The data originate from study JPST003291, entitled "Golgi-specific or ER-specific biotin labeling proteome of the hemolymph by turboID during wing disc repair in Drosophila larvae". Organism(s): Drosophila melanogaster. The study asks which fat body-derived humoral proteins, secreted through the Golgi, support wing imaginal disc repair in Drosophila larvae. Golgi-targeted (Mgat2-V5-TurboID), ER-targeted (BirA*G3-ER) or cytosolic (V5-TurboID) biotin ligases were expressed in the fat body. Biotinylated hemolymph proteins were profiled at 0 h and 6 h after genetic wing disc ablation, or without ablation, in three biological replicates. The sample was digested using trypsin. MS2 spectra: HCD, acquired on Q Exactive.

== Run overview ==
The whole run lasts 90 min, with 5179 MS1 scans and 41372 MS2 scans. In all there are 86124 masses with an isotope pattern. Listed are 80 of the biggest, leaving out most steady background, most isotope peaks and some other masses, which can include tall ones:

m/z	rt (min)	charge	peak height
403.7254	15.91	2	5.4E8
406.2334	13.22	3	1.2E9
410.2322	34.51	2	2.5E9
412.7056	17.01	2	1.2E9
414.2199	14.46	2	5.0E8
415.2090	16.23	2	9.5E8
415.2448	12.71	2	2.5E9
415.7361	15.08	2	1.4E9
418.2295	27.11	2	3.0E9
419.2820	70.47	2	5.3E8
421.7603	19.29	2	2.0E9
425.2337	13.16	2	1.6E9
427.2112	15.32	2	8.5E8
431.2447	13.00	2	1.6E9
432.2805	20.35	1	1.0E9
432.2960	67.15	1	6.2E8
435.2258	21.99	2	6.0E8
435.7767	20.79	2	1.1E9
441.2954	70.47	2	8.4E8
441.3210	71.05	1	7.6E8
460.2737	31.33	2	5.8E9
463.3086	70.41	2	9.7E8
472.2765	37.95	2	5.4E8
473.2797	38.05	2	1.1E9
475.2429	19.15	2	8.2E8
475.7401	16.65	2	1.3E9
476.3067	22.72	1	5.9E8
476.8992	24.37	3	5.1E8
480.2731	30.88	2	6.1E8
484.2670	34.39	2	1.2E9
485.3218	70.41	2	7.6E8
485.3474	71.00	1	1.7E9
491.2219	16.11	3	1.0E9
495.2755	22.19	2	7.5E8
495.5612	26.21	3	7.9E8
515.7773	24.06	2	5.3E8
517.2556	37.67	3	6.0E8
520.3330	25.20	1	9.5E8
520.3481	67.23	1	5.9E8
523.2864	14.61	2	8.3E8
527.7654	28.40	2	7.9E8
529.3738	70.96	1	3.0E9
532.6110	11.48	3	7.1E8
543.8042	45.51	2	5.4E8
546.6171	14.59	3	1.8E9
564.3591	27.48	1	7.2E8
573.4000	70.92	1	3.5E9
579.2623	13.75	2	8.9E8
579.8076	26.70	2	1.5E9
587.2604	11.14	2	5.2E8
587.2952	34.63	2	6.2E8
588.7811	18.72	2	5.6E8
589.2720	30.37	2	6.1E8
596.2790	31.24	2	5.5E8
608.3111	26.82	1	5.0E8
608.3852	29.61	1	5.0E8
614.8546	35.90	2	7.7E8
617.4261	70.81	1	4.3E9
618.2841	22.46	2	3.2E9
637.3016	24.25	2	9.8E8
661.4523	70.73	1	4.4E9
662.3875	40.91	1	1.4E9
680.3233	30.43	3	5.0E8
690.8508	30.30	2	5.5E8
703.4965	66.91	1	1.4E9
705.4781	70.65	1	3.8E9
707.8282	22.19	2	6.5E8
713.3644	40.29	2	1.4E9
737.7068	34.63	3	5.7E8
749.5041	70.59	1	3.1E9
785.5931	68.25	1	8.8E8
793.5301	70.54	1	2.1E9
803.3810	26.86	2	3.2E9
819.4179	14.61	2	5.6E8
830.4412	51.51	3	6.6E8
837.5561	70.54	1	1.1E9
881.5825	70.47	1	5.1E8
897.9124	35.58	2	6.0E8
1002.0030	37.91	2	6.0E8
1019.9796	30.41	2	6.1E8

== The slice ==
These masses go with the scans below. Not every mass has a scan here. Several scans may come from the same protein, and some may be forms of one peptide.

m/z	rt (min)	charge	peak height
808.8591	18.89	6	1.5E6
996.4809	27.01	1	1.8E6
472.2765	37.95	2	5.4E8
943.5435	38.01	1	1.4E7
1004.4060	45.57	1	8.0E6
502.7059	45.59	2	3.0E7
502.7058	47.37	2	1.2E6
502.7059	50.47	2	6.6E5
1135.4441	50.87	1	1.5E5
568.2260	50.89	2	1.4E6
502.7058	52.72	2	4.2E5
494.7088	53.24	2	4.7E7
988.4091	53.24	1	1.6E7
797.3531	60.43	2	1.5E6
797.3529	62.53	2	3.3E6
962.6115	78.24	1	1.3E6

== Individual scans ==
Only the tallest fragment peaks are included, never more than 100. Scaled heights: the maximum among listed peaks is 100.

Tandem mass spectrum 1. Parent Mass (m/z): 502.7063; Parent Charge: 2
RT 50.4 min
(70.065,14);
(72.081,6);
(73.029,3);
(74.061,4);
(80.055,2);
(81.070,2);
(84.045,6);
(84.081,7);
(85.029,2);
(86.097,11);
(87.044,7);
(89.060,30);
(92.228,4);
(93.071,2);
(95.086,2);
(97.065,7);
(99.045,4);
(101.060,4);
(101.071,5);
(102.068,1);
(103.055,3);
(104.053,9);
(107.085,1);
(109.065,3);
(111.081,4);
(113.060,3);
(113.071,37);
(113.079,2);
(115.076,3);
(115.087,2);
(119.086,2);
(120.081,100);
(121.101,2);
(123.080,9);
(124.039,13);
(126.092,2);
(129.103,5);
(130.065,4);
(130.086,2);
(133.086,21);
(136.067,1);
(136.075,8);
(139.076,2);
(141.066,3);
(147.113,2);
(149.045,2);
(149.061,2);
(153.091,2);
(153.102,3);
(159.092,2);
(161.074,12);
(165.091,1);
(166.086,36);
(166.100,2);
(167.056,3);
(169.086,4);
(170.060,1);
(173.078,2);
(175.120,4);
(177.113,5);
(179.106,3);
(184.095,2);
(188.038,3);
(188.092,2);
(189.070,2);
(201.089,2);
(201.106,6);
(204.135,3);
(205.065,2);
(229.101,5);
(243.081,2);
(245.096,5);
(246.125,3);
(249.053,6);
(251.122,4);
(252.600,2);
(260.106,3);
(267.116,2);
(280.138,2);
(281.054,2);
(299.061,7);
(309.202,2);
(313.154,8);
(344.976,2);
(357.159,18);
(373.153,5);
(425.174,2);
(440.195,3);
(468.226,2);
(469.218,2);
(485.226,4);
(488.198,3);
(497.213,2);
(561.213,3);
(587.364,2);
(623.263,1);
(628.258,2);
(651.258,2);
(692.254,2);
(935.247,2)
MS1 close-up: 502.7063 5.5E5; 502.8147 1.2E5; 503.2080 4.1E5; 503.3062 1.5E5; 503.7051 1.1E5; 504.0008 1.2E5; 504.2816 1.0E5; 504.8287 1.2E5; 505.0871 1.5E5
Top hit: GM[+15.9949]PMQMFF [15%]; GMPM[+15.9949]QMFF [10%]
Same sequence; the site is what is uncertain.
Protein: Larval serum protein 1 alpha chain (Lsp1alpha, P11995) (or a close relative), if the peptide is right
Fragment matches, assuming the first: 120.081 (imm F), 166.086 (y1), 357.159 (int(PMQ)), 70.065 (imm P), 104.053 (imm M), 313.154 (y2), 84.045 (imm Q-NH3), 101.071 (imm Q), 561.213 (b5), 488.198 (int(PMQM)), 141.066 (b2-CH4SO), 205.065 (b2), 628.258 (b6-CH4SO), 497.213 (b5-CH4SO), 692.254 (b6)

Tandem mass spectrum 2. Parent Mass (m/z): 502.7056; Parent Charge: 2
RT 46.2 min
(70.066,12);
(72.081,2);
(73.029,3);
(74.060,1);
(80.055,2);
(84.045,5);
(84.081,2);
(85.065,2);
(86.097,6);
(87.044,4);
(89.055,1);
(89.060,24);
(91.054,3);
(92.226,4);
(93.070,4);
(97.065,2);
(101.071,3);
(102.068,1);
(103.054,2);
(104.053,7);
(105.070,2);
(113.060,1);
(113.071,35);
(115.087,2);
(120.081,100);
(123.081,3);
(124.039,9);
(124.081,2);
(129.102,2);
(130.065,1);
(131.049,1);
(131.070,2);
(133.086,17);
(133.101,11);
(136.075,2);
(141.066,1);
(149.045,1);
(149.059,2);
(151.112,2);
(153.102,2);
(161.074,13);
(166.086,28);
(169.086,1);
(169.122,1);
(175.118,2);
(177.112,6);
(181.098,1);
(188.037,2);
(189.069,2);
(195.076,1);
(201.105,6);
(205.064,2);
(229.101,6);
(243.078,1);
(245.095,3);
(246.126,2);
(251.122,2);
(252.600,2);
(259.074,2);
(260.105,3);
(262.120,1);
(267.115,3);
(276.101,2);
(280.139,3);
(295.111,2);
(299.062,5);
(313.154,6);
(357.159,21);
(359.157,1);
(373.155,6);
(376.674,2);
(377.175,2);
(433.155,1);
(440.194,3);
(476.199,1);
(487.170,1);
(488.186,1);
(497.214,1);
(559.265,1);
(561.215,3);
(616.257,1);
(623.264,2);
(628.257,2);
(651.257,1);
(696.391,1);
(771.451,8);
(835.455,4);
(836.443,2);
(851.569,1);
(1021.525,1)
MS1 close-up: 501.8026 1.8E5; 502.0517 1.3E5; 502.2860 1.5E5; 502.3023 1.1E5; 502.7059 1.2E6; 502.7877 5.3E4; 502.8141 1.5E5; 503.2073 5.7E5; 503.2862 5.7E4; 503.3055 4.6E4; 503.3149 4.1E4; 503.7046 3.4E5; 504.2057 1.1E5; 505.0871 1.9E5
Top hit: GM[+15.9949]PMQMFF [40%]; GMPM[+15.9949]QMFF [20%]
Same sequence; the site is what is uncertain.
Protein: Larval serum protein 1 alpha chain (Lsp1alpha, P11995) (or a close relative), if the peptide is right
Fragment matches, assuming the first: 120.081 (imm F), 166.086 (y1), 357.159 (int(PMQ)), 70.066 (imm P), 104.053 (imm M), 313.154 (y2), 84.045 (imm Q-NH3), 561.215 (b5), 101.071 (imm Q), 205.064 (b2), 628.257 (b6-CH4SO), 433.155 (b4), 497.214 (b5-CH4SO), 141.066 (b2-CH4SO)

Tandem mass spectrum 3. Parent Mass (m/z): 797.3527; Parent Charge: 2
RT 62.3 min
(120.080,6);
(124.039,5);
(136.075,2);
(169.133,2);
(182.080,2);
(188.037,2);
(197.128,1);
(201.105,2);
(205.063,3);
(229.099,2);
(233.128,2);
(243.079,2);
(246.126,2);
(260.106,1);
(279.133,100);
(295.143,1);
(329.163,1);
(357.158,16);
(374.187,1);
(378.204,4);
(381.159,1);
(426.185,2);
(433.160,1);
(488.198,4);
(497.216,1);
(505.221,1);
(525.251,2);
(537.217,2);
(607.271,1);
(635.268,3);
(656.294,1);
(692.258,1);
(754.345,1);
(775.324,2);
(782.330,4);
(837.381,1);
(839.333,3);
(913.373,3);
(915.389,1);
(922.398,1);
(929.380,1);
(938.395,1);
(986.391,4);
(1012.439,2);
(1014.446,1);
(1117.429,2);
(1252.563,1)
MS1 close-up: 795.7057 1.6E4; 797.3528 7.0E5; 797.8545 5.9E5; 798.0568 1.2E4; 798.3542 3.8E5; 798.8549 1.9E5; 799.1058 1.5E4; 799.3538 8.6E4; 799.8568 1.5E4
Top hit: GM[+15.9949]PMQMFFMVVPY [90%]; GMPM[+15.9949]QMFFMVVPY [5%]
Same sequence; the site is what is uncertain.
Protein: Larval serum protein 1 alpha chain (Lsp1alpha, P11995) (or a close relative)
Fragment matches, assuming the first: 279.133 (y2), 357.158 (int(PMQ)), 120.080 (imm F), 782.330 (int(PMQMFF)), 488.198 (int(PMQM)), 986.391 (b8), 378.204 (y3), 635.268 (int(PMQMF)), 839.333 (b7), 205.063 (b2), 426.185 (int(MFF)), 182.080 (y1), 229.099 (int(PM)), 1117.429 (b9), 136.075 (imm Y), 201.105 (int(PM-CO)), 775.324 (b7-CH4SO), 525.251 (int(FFMV)), 169.133 (int(VP-CO)), 922.398 (b8-CH4SO), 295.143 (int(FF)), 260.106 (int(MQ)), 692.258 (b6), 433.160 (b4), 197.128 (int(VP)), 497.216 (b5-CH4SO)

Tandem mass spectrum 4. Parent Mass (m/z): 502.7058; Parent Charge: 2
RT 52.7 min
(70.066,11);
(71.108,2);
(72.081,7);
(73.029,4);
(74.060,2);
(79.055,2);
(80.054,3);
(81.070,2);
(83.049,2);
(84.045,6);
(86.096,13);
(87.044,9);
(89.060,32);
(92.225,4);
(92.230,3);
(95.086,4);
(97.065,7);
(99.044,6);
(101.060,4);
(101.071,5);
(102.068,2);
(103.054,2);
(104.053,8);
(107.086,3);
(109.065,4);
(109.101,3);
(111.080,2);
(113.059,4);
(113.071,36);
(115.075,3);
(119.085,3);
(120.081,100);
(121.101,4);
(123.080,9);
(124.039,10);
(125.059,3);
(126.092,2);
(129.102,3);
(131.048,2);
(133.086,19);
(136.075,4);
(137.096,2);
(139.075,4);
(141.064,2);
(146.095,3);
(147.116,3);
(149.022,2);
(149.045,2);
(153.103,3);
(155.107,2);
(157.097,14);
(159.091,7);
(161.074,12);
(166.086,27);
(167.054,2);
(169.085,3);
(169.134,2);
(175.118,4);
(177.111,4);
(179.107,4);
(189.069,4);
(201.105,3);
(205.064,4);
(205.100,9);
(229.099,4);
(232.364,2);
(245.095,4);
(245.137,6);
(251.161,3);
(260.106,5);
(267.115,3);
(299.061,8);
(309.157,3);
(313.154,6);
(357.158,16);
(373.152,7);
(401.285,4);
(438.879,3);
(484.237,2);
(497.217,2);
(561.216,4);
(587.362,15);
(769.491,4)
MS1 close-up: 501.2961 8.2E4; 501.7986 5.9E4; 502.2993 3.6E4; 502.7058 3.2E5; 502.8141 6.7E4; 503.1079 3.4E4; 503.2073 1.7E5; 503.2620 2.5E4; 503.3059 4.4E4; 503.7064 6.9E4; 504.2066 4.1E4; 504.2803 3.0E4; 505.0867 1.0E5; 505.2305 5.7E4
Top hit: GMPM[+15.9949]QMFF [20%]; GM[+15.9949]PMQMFF [15%]
Same sequence; the site is what is uncertain.
Protein: Larval serum protein 1 alpha chain (Lsp1alpha, P11995) (or a close relative), if the peptide is right
Fragment matches, assuming the first: 120.081 (imm F), 166.086 (y1), 161.074 (a2), 70.066 (imm P), 104.053 (imm M), 373.152 (int(PM[+15.9949]Q)), 313.154 (y2), 84.045 (imm Q-NH3), 101.071 (imm Q), 561.216 (b5), 189.069 (b2), 497.217 (b5-CH4SO)

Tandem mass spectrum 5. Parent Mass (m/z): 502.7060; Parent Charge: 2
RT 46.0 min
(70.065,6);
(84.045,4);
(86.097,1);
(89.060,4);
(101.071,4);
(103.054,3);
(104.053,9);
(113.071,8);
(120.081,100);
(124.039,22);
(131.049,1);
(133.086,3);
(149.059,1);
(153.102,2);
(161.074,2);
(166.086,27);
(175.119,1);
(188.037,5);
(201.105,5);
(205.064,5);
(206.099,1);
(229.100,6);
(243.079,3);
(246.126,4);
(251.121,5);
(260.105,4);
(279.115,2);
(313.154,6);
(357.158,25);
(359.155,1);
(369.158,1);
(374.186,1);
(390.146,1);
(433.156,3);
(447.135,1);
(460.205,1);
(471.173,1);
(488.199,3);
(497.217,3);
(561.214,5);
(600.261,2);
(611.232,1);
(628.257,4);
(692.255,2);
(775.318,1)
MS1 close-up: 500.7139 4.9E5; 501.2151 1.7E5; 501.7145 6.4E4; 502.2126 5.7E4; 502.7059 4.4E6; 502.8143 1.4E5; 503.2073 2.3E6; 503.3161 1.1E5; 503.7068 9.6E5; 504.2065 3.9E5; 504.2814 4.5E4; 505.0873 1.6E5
Against scan 3, this peptide measures about 589.29 Da lighter. Shared peaks include scan 3's b2, b4 and b6.
Top hit: GM[+15.9949]PMQMFF [98%]
Protein: Larval serum protein 1 alpha chain (Lsp1alpha, P11995) (or a close relative)
Fragment matches: 120.081 (imm F), 166.086 (y1), 357.158 (int(PMQ)), 104.053 (imm M), 313.154 (y2), 70.065 (imm P), 229.100 (int(PM)), 205.064 (b2), 201.105 (int(PM-CO)), 561.214 (b5), 251.121 (int(MF-CO)), 260.105 (int(MQ)), 84.045 (imm Q-NH3), 628.257 (b6-CH4SO), 101.071 (imm Q), 497.217 (b5-CH4SO), 488.199 (int(PMQM)), 433.156 (b4), 692.255 (b6), 279.115 (int(MF)), 369.158 (b4-CH4SO)

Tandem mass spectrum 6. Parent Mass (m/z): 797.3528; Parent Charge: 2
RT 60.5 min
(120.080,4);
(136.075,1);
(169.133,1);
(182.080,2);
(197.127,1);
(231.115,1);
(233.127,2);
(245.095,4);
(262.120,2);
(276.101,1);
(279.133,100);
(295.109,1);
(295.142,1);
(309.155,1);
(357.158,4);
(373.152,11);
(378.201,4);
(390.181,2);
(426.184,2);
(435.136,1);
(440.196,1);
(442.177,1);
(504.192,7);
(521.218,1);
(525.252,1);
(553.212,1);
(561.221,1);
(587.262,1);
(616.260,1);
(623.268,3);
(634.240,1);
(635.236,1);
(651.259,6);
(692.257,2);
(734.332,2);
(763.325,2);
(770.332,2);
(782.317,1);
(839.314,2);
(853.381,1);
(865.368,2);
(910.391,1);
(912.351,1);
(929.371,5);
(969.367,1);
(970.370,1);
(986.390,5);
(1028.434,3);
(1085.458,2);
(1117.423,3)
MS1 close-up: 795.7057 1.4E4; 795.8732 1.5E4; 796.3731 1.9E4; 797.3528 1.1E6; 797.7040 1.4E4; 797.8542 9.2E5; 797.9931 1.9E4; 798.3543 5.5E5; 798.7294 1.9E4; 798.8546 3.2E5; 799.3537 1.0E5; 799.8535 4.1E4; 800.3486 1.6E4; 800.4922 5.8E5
Top hit: GMPM[+15.9949]QMFFMVVPY [50%]; GM[+15.9949]PMQMFFMVVPY [35%]; GMPMQM[+15.9949]FFMVVPY [10%]
Same sequence; the site is what is uncertain.
Protein: Larval serum protein 1 alpha chain (Lsp1alpha, P11995) (or a close relative)
Fragment matches, assuming the first: 279.133 (y2), 373.152 (int(PM[+15.9949]Q)), 504.192 (int(MPM[+15.9949]Q)), 651.259 (int(PM[+15.9949]QMF)), 986.390 (b8), 245.095 (int(PM[+15.9949])), 120.080 (imm F), 378.201 (y3), 1117.423 (b9), 839.314 (b7), 182.080 (y1), 426.184 (int(MFF)), 692.257 (b6), 197.127 (int(VP)), 136.075 (imm Y), 169.133 (int(VP-CO)), 969.367 (b8-NH3), 561.221 (b5), 525.252 (int(FFMV)), 295.142 (int(FF)), 231.115 (int(MV)), 276.101 (int(M[+15.9949]Q))

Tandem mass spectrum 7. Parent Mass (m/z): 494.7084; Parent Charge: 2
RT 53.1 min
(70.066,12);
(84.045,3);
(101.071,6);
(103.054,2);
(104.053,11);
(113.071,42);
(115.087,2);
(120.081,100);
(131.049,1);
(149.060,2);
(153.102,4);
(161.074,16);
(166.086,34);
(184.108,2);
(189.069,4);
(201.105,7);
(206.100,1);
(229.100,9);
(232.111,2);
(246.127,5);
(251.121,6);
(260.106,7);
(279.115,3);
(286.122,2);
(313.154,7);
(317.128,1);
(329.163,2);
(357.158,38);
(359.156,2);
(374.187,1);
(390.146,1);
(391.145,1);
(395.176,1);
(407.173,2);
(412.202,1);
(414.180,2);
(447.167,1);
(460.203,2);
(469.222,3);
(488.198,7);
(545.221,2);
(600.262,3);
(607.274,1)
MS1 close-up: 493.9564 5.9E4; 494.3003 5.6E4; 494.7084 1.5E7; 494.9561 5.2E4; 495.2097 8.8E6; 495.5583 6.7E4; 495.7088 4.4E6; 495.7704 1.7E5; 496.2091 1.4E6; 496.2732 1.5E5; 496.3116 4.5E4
Against scan 5, the neutral mass is about 16.00 Da lighter. Recurring here: scan 5's y1 and y2. Moved by the same mass: scan 5's b2 to 189.069, b5 to 545.221.
Top hit: GMPMQMFF [95%]
Protein: Larval serum protein 1 alpha chain (Lsp1alpha, P11995) (or a close relative)
Fragment matches: 120.081 (imm F), 357.158 (int(PMQ)), 166.086 (y1), 161.074 (a2), 70.066 (imm P), 104.053 (imm M), 229.100 (int(MP)), 488.198 (int(MPMQ)), 201.105 (int(MP-CO)), 260.106 (int(MQ)), 313.154 (y2), 251.121 (int(MF-CO)), 101.071 (imm Q), 189.069 (b2), 84.045 (imm Q-NH3), 279.115 (int(MF)), 232.111 (int(MQ-CO)), 545.221 (b5), 286.122 (b3), 407.173 (int(QMF)), 391.145 (int(MQM))

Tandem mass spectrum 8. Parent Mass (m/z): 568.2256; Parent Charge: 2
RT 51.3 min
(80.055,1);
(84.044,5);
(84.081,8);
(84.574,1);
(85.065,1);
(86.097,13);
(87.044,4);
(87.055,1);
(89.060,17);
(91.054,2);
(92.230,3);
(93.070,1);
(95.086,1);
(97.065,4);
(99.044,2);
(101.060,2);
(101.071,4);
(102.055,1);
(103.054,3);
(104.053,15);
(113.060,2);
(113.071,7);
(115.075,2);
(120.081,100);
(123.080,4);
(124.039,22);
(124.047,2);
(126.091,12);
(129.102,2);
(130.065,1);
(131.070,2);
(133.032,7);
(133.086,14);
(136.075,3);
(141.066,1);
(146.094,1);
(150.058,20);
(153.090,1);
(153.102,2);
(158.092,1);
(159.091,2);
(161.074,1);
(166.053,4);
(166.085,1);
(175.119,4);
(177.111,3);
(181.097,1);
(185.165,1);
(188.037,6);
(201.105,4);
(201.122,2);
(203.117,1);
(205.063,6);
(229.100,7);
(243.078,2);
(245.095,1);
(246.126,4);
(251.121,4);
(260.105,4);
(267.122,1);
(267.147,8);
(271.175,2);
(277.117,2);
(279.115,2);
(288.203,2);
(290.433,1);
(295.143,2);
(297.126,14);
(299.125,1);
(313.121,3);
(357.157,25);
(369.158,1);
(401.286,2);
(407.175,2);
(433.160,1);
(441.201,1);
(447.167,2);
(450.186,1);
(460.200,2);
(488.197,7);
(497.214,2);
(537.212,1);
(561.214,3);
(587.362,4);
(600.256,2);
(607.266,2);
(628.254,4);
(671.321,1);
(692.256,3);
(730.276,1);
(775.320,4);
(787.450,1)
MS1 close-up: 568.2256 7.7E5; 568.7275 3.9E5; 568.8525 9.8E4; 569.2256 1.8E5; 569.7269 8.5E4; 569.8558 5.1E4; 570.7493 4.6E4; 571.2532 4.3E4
Against scan 5, the neutral mass is about 131.04 Da heavier. Recurring here: scan 5's b2, b4, b5 and b6. Shifted by that mass: scan 5's y1 to 297.126 (y2 here).
Top hit: GM[+15.9949]PMQMFFM [80%]
Protein: Larval serum protein 1 alpha chain (Lsp1alpha, P11995) (or a close relative), if the peptide is right
Fragment matches: 120.081 (imm F), 357.157 (int(PMQ)), 150.058 (y1), 104.053 (imm M), 297.126 (y2), 488.197 (int(PMQM)), 205.063 (b2), 84.044 (imm Q-NH3), 101.071 (imm Q), 628.254 (b6-CH4SO), 775.320 (b7-CH4SO), 561.214 (b5), 692.256 (b6), 497.214 (b5-CH4SO), 407.175 (int(QMF)), 279.115 (y2-H2O), 433.160 (b4), 369.158 (b4-CH4SO), 141.066 (b2-CH4SO)

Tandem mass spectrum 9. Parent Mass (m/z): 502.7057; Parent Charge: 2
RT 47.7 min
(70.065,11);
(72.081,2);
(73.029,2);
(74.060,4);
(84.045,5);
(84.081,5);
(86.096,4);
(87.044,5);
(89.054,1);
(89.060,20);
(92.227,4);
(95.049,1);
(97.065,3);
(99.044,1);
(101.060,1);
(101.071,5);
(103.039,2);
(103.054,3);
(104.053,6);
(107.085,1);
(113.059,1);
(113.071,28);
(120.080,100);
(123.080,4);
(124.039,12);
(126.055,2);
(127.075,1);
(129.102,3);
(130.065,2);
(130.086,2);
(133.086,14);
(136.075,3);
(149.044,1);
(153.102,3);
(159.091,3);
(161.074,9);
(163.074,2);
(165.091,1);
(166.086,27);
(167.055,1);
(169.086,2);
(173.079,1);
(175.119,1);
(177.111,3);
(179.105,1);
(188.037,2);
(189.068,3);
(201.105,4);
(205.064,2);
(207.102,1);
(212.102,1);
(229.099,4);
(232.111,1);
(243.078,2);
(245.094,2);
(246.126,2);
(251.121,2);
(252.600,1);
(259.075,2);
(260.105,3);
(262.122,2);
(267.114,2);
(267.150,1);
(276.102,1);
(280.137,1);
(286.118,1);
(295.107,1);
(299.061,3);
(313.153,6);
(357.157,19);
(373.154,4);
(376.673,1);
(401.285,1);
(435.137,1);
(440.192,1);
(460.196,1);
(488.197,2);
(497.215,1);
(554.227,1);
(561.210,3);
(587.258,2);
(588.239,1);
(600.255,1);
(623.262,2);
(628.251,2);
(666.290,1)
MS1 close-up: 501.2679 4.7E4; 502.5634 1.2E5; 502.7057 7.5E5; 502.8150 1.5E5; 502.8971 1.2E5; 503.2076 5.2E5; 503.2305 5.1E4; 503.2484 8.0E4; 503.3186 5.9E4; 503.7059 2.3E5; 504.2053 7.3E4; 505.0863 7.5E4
Top hit: GMPMQM[+15.9949]FF [30%]; GMPM[+15.9949]QMFF [25%]; GM[+15.9949]PMQMFF [10%]
Same sequence; the site is what is uncertain.
Protein: Larval serum protein 1 alpha chain (Lsp1alpha, P11995) (or a close relative), if the peptide is right
Fragment matches, assuming the first: 120.080 (imm F), 166.086 (y1), 357.157 (int(PMQ)), 70.065 (imm P), 161.074 (a2), 313.153 (y2), 104.053 (imm M), 101.071 (imm Q), 84.045 (imm Q-NH3), 229.099 (int(MP)), 201.105 (int(MP-CO)), 260.105 (int(MQ)), 189.068 (b2), 488.197 (int(MPMQ)), 628.251 (b6-CH4SO), 276.102 (int(QM[+15.9949])), 286.118 (b3), 232.111 (int(MQ-CO)), 460.196 (y3), 588.239 (y4)

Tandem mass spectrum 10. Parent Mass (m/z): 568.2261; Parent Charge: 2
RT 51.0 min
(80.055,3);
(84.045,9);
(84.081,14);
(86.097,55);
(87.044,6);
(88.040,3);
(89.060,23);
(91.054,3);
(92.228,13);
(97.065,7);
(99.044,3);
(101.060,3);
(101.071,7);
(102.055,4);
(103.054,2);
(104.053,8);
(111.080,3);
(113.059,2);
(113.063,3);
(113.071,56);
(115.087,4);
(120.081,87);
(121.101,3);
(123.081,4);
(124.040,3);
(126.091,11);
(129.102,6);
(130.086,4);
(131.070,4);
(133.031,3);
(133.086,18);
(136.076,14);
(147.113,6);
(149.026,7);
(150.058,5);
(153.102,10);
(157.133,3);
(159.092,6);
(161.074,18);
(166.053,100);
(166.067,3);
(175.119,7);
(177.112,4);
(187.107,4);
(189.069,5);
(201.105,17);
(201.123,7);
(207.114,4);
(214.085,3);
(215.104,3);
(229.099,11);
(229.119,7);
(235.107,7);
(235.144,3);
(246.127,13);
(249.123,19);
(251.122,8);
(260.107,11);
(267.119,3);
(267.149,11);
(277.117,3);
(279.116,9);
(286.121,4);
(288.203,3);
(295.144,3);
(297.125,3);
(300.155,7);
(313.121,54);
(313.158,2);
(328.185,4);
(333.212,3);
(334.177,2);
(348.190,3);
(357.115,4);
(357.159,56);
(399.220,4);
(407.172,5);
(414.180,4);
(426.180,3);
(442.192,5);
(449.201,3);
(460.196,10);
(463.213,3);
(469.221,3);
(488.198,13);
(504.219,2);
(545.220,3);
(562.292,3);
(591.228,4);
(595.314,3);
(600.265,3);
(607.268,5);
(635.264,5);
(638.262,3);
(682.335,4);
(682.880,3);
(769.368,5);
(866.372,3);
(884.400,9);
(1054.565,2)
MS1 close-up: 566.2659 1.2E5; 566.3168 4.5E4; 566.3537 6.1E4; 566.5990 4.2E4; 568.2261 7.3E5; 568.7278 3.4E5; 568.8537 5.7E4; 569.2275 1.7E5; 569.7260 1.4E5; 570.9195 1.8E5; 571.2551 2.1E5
Compared with scan 7, the neutral mass is about 147.04 Da heavier. Shared peaks include that scan's b2, b3 and b5. Moved by the same mass: scan 7's y1 to 313.121 (y2 here).
Top hit: GMPMQMFFM[+15.9949] [95%]
Protein: Larval serum protein 1 alpha chain (Lsp1alpha, P11995) (or a close relative)
Fragment matches: 166.053 (y1), 120.081 (imm F), 357.159 (int(PMQ)), 313.121 (y2), 249.123 (y2-CH4SO), 161.074 (a2), 488.198 (int(MPMQ)), 84.045 (imm Q-NH3), 104.053 (imm M), 101.071 (imm Q), 635.264 (int(PMQMF)), 407.172 (int(QMF)), 189.069 (b2), 286.121 (b3), 102.055 (y1-CH4SO), 591.228 (y4), 545.220 (b5)

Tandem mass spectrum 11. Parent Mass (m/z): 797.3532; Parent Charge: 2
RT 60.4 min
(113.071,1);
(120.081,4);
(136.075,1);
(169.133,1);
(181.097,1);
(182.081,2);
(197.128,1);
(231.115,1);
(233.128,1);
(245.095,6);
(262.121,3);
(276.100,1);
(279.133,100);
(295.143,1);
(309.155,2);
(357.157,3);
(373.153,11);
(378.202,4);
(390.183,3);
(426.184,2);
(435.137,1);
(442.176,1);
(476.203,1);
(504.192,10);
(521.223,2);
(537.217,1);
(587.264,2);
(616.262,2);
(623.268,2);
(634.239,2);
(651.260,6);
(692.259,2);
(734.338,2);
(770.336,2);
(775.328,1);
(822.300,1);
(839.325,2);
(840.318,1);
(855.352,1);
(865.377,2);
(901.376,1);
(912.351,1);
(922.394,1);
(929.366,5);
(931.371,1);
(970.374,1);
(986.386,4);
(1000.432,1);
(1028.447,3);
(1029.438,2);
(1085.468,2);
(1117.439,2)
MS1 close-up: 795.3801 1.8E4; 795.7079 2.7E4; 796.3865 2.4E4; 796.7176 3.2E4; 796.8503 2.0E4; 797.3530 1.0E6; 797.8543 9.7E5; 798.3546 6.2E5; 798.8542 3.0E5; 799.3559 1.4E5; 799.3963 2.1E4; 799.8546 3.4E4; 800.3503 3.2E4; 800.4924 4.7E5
Top hit: GMPMQM[+15.9949]FFMVVPY [40%]; GMPM[+15.9949]QMFFMVVPY [35%]; GM[+15.9949]PMQMFFMVVPY [25%]
Same sequence; the site is what is uncertain.
Protein: Larval serum protein 1 alpha chain (Lsp1alpha, P11995) (or a close relative)
Fragment matches, assuming the first: 279.133 (y2), 504.192 (int(PMQM[+15.9949])), 651.260 (int(PMQM[+15.9949]F)), 120.081 (imm F), 378.202 (y3), 986.386 (b8), 357.157 (int(PMQ)), 839.325 (b7), 1117.439 (b9), 426.184 (int(FFM)), 182.081 (y1), 692.259 (b6), 922.394 (b8-CH4SO), 169.133 (int(VP-CO)), 822.300 (b7-NH3), 231.115 (int(MV)), 442.176 (int(M[+15.9949]FF)), 295.143 (int(FF)), 136.075 (imm Y), 775.328 (b7-CH4SO), 197.128 (int(VP)), 276.100 (int(QM[+15.9949]))

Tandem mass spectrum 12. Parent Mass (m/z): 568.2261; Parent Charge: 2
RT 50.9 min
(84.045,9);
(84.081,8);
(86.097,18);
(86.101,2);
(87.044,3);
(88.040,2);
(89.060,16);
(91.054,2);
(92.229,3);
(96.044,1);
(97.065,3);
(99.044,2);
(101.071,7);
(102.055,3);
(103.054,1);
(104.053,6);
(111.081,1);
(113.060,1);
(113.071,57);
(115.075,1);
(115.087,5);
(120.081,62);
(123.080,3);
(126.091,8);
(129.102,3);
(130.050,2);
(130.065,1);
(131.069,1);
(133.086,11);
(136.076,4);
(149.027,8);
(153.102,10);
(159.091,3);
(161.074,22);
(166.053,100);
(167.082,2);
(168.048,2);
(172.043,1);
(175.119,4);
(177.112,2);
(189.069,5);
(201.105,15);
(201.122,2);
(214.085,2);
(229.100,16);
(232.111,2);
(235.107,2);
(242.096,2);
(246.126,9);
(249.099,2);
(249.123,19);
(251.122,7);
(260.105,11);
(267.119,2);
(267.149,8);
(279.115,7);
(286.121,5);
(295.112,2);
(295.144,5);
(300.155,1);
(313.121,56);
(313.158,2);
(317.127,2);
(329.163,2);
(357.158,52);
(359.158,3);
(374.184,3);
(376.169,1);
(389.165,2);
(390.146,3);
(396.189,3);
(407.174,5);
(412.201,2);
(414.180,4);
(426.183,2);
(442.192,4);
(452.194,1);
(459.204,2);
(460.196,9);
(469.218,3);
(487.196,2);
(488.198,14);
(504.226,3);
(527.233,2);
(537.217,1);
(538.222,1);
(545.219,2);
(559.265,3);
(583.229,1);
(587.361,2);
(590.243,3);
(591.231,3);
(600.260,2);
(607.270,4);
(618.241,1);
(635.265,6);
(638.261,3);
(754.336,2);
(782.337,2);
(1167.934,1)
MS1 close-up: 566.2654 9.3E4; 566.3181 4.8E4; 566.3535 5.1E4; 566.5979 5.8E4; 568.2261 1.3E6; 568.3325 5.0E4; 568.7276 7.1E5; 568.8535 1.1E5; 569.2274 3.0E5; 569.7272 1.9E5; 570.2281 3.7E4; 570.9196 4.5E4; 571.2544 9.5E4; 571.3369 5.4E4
The same precursor as scan 10 and at about the same time. Shared peaks include that scan's b2, b3, b5, y1, y2 and y4.
Top hit: GMPMQMFFM[+15.9949] [99%]
Protein: Larval serum protein 1 alpha chain (Lsp1alpha, P11995) (or a close relative)
Fragment matches: 166.053 (y1), 120.081 (imm F), 313.121 (y2), 357.158 (int(PMQ)), 161.074 (a2), 249.123 (y2-CH4SO), 488.198 (int(MPMQ)), 84.045 (imm Q-NH3), 101.071 (imm Q), 104.053 (imm M), 635.265 (int(PMQMF)), 407.174 (int(QMF)), 189.069 (b2), 286.121 (b3), 102.055 (y1-CH4SO), 591.231 (y4), 396.189 (y3-CH4SO), 426.183 (int(MFF)), 295.112 (y2-H2O), 527.233 (y4-CH4SO), 545.219 (b5), 782.337 (int(PMQMFF))

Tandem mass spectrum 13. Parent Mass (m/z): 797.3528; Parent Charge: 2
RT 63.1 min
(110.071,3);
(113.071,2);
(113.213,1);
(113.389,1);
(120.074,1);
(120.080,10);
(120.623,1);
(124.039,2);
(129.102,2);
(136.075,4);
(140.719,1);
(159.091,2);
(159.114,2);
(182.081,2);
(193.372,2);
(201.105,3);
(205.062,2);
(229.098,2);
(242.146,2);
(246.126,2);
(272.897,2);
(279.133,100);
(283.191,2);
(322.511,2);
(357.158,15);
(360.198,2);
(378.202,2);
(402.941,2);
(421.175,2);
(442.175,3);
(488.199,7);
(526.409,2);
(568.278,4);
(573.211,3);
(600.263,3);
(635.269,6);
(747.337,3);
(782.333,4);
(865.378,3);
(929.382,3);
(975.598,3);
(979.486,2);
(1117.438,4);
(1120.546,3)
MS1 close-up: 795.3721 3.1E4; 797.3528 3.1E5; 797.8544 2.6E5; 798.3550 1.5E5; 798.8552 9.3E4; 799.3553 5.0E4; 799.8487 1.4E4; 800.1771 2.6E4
Top hit: GM[+15.9949]PMQMFFMVVPY [25%]; GMPMQM[+15.9949]FFMVVPY [10%]; GMPMQMFFM[+15.9949]VVPY [5%]; GMPM[+15.9949]QMFFMVVPY [5%]
Same sequence; the site is what is uncertain.
Protein: Larval serum protein 1 alpha chain (Lsp1alpha, P11995) (or a close relative), if the peptide is right
Fragment matches, assuming the first: 279.133 (y2), 357.158 (int(PMQ)), 120.080 (imm F), 488.199 (int(PMQM)), 635.269 (int(PMQMF)), 136.075 (imm Y), 782.333 (int(PMQMFF)), 1117.438 (b9), 201.105 (int(PM-CO)), 229.098 (int(PM)), 378.202 (y3), 182.081 (y1), 205.062 (b2)

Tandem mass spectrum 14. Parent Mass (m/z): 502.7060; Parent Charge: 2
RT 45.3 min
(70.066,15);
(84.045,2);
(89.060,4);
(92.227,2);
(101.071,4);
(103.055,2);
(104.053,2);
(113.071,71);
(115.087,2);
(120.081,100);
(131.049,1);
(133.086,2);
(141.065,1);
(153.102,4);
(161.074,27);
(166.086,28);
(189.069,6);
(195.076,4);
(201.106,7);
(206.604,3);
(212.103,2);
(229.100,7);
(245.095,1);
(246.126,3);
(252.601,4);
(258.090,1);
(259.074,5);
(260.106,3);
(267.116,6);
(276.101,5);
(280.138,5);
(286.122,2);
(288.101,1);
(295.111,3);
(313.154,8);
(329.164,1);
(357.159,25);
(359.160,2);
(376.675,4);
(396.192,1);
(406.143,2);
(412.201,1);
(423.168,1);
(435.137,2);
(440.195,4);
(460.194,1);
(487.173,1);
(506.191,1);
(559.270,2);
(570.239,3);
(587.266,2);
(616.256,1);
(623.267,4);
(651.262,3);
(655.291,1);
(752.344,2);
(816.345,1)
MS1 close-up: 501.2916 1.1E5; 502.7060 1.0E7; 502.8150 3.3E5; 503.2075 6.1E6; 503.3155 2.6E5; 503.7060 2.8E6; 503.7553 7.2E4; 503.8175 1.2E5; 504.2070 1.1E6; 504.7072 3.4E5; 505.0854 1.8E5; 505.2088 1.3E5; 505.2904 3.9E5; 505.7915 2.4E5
Relative to scan 7, the neutral mass is about 16.00 Da heavier. Shared peaks include that scan's b2, b3, y1 and y2.
Top hit: GMPMQM[+15.9949]FF [55%]
Protein: Larval serum protein 1 alpha chain (Lsp1alpha, P11995) (or a close relative), if the peptide is right
Fragment matches: 120.081 (imm F), 166.086 (y1), 161.074 (a2), 357.159 (int(PMQ)), 70.066 (imm P), 313.154 (y2), 201.106 (int(MP-CO)), 229.100 (int(MP)), 267.116 (int(M[+15.9949]F-CO)), 189.069 (b2), 276.101 (int(QM[+15.9949])), 101.071 (imm Q), 295.111 (int(M[+15.9949]F)), 651.262 (int(PMQM[+15.9949]F)), 260.106 (int(MQ)), 570.239 (y4-H2O), 84.045 (imm Q-NH3), 752.344 (y6-CH4SO), 286.122 (b3), 104.053 (imm M), 655.291 (y5-CH4SO), 423.168 (int(QM[+15.9949]F)), 460.194 (y3), 396.192 (y3-CH4SO), 816.345 (y6)

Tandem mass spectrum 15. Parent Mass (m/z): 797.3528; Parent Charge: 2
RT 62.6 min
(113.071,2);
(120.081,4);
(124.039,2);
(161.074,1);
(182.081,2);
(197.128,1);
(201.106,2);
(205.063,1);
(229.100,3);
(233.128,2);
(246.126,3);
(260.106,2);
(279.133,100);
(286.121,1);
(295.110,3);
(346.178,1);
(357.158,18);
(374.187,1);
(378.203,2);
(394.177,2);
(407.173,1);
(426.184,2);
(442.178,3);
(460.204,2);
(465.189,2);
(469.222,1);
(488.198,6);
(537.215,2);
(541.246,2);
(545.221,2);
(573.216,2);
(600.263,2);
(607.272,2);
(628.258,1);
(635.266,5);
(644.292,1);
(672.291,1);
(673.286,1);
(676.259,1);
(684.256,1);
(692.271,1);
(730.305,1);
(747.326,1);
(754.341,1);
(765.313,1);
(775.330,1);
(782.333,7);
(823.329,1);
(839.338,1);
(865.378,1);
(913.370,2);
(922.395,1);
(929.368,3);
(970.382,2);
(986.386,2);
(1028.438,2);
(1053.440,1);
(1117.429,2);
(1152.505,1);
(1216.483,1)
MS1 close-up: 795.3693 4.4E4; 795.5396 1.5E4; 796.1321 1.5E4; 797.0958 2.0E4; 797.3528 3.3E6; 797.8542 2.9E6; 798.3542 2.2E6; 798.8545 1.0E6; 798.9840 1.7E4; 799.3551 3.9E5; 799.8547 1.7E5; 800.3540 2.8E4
The same precursor as scan 3 and at about the same time. A modification may sit on another residue here, which would move the fragments between the two sites. The peaks in common include that scan's b9, y1, y2 and y3.
Top hit: GMPMQMFFM[+15.9949]VVPY [95%]
Protein: Larval serum protein 1 alpha chain (Lsp1alpha, P11995) (or a close relative)
Fragment matches: 279.133 (y2), 357.158 (int(PMQ)), 782.333 (int(PMQMFF)), 488.198 (int(MPMQ)), 635.266 (int(PMQMF)), 120.081 (imm F), 442.178 (int(FFM[+15.9949])), 229.100 (int(MP)), 295.110 (int(FM[+15.9949])), 378.203 (y3), 394.177 (int(FM[+15.9949]V)), 201.106 (int(MP-CO)), 1117.429 (b9), 426.184 (int(MFF)), 182.081 (y1), 545.221 (b5), 573.216 (int(MFFM[+15.9949])), 541.246 (int(FFM[+15.9949]V)), 260.106 (int(MQ)), 346.178 (int(M[+15.9949]VV)), 676.259 (b6), 161.074 (a2), 286.121 (b3), 1053.440 (b9-CH4SO), 823.329 (b7), 1152.505 (b10-CH4SO), 407.173 (int(QMF)), 197.128 (int(VP))

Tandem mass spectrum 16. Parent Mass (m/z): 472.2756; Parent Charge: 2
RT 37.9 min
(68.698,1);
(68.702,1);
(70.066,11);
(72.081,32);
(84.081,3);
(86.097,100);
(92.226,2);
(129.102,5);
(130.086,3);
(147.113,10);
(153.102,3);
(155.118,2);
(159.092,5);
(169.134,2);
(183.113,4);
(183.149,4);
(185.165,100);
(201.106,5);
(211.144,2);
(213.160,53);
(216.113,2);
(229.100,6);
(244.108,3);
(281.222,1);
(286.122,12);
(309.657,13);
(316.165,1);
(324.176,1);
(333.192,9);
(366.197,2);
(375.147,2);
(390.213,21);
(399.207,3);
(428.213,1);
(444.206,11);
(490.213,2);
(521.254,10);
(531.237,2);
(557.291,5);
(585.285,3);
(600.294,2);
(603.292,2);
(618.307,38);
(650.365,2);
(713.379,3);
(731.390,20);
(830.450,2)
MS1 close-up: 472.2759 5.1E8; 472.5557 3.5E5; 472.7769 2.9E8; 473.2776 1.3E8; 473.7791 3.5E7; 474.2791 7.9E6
Top hit: LVLPMGWK [99%]
Protein: Larval serum protein 1 alpha chain (Lsp1alpha, P11995)
Fragment matches: 86.097 (imm L/I), 185.165 (a2), 213.160 (b2), 618.307 (y5), 72.081 (imm V), 390.213 (y3), 731.390 (y6), 309.657 (y5²⁺), 286.122 (int(PMG)), 70.066 (imm P), 521.254 (y4), 147.113 (y1), 333.192 (y2), 229.100 (int(PM)), 159.092 (imm W), 129.102 (y1-H2O), 201.106 (int(PM-CO)), 183.149 (int(LP-CO)), 244.108 (int(GW)), 84.081 (imm K-NH3), 130.086 (y1-NH3), 399.207 (int(LPMG)), 211.144 (int(LP)), 830.450 (y7), 216.113 (int(GW-CO)), 366.197 (y6²⁺), 375.147 (int(MGW)), 316.165 (y2-NH3)

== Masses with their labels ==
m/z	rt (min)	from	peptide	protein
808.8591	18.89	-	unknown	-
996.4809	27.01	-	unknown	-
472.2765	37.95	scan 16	LVLPMGWK	Lsp1alpha
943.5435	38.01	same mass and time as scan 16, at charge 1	LVLPMGWK	Lsp1alpha
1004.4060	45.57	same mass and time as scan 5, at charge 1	GM[+15.9949]PMQMFF	Lsp1alpha (or a close relative)
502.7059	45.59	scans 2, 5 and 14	GM[+15.9949]PMQMFF	Lsp1alpha (or a close relative)
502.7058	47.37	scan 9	GMPMQM[+15.9949]FF (only a guess)	Lsp1alpha (or a close relative), if the peptide is right
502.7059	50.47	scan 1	GM[+15.9949]PMQMFF (only a guess)	Lsp1alpha (or a close relative), if the peptide is right
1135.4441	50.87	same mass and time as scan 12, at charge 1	GMPMQMFFM[+15.9949]	Lsp1alpha (or a close relative)
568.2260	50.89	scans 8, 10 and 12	GMPMQMFFM[+15.9949]	Lsp1alpha (or a close relative)
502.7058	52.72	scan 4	GMPM[+15.9949]QMFF (only a guess)	Lsp1alpha (or a close relative), if the peptide is right
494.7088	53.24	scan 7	GMPMQMFF	Lsp1alpha (or a close relative)
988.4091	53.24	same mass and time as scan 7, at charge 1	GMPMQMFF	Lsp1alpha (or a close relative)
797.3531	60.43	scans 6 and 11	GMPM[+15.9949]QMFFMVVPY (site uncertain)	Lsp1alpha (or a close relative)
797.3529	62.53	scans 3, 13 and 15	GMPMQMFFM[+15.9949]VVPY	Lsp1alpha (or a close relative)
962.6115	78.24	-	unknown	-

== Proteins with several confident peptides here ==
- Scans 3, 5, 6, 7, 10, 11, 12, 15 and 16: 4 peptides of Larval serum protein 1 alpha chain (Lsp1alpha, P11995). These scans cover residues 703-710 and 712-724 of its 816 residues. 3 of the peptides could also come from a close relative. Scans 1, 2, 4, 8, 9, 13 and 14 may belong here too.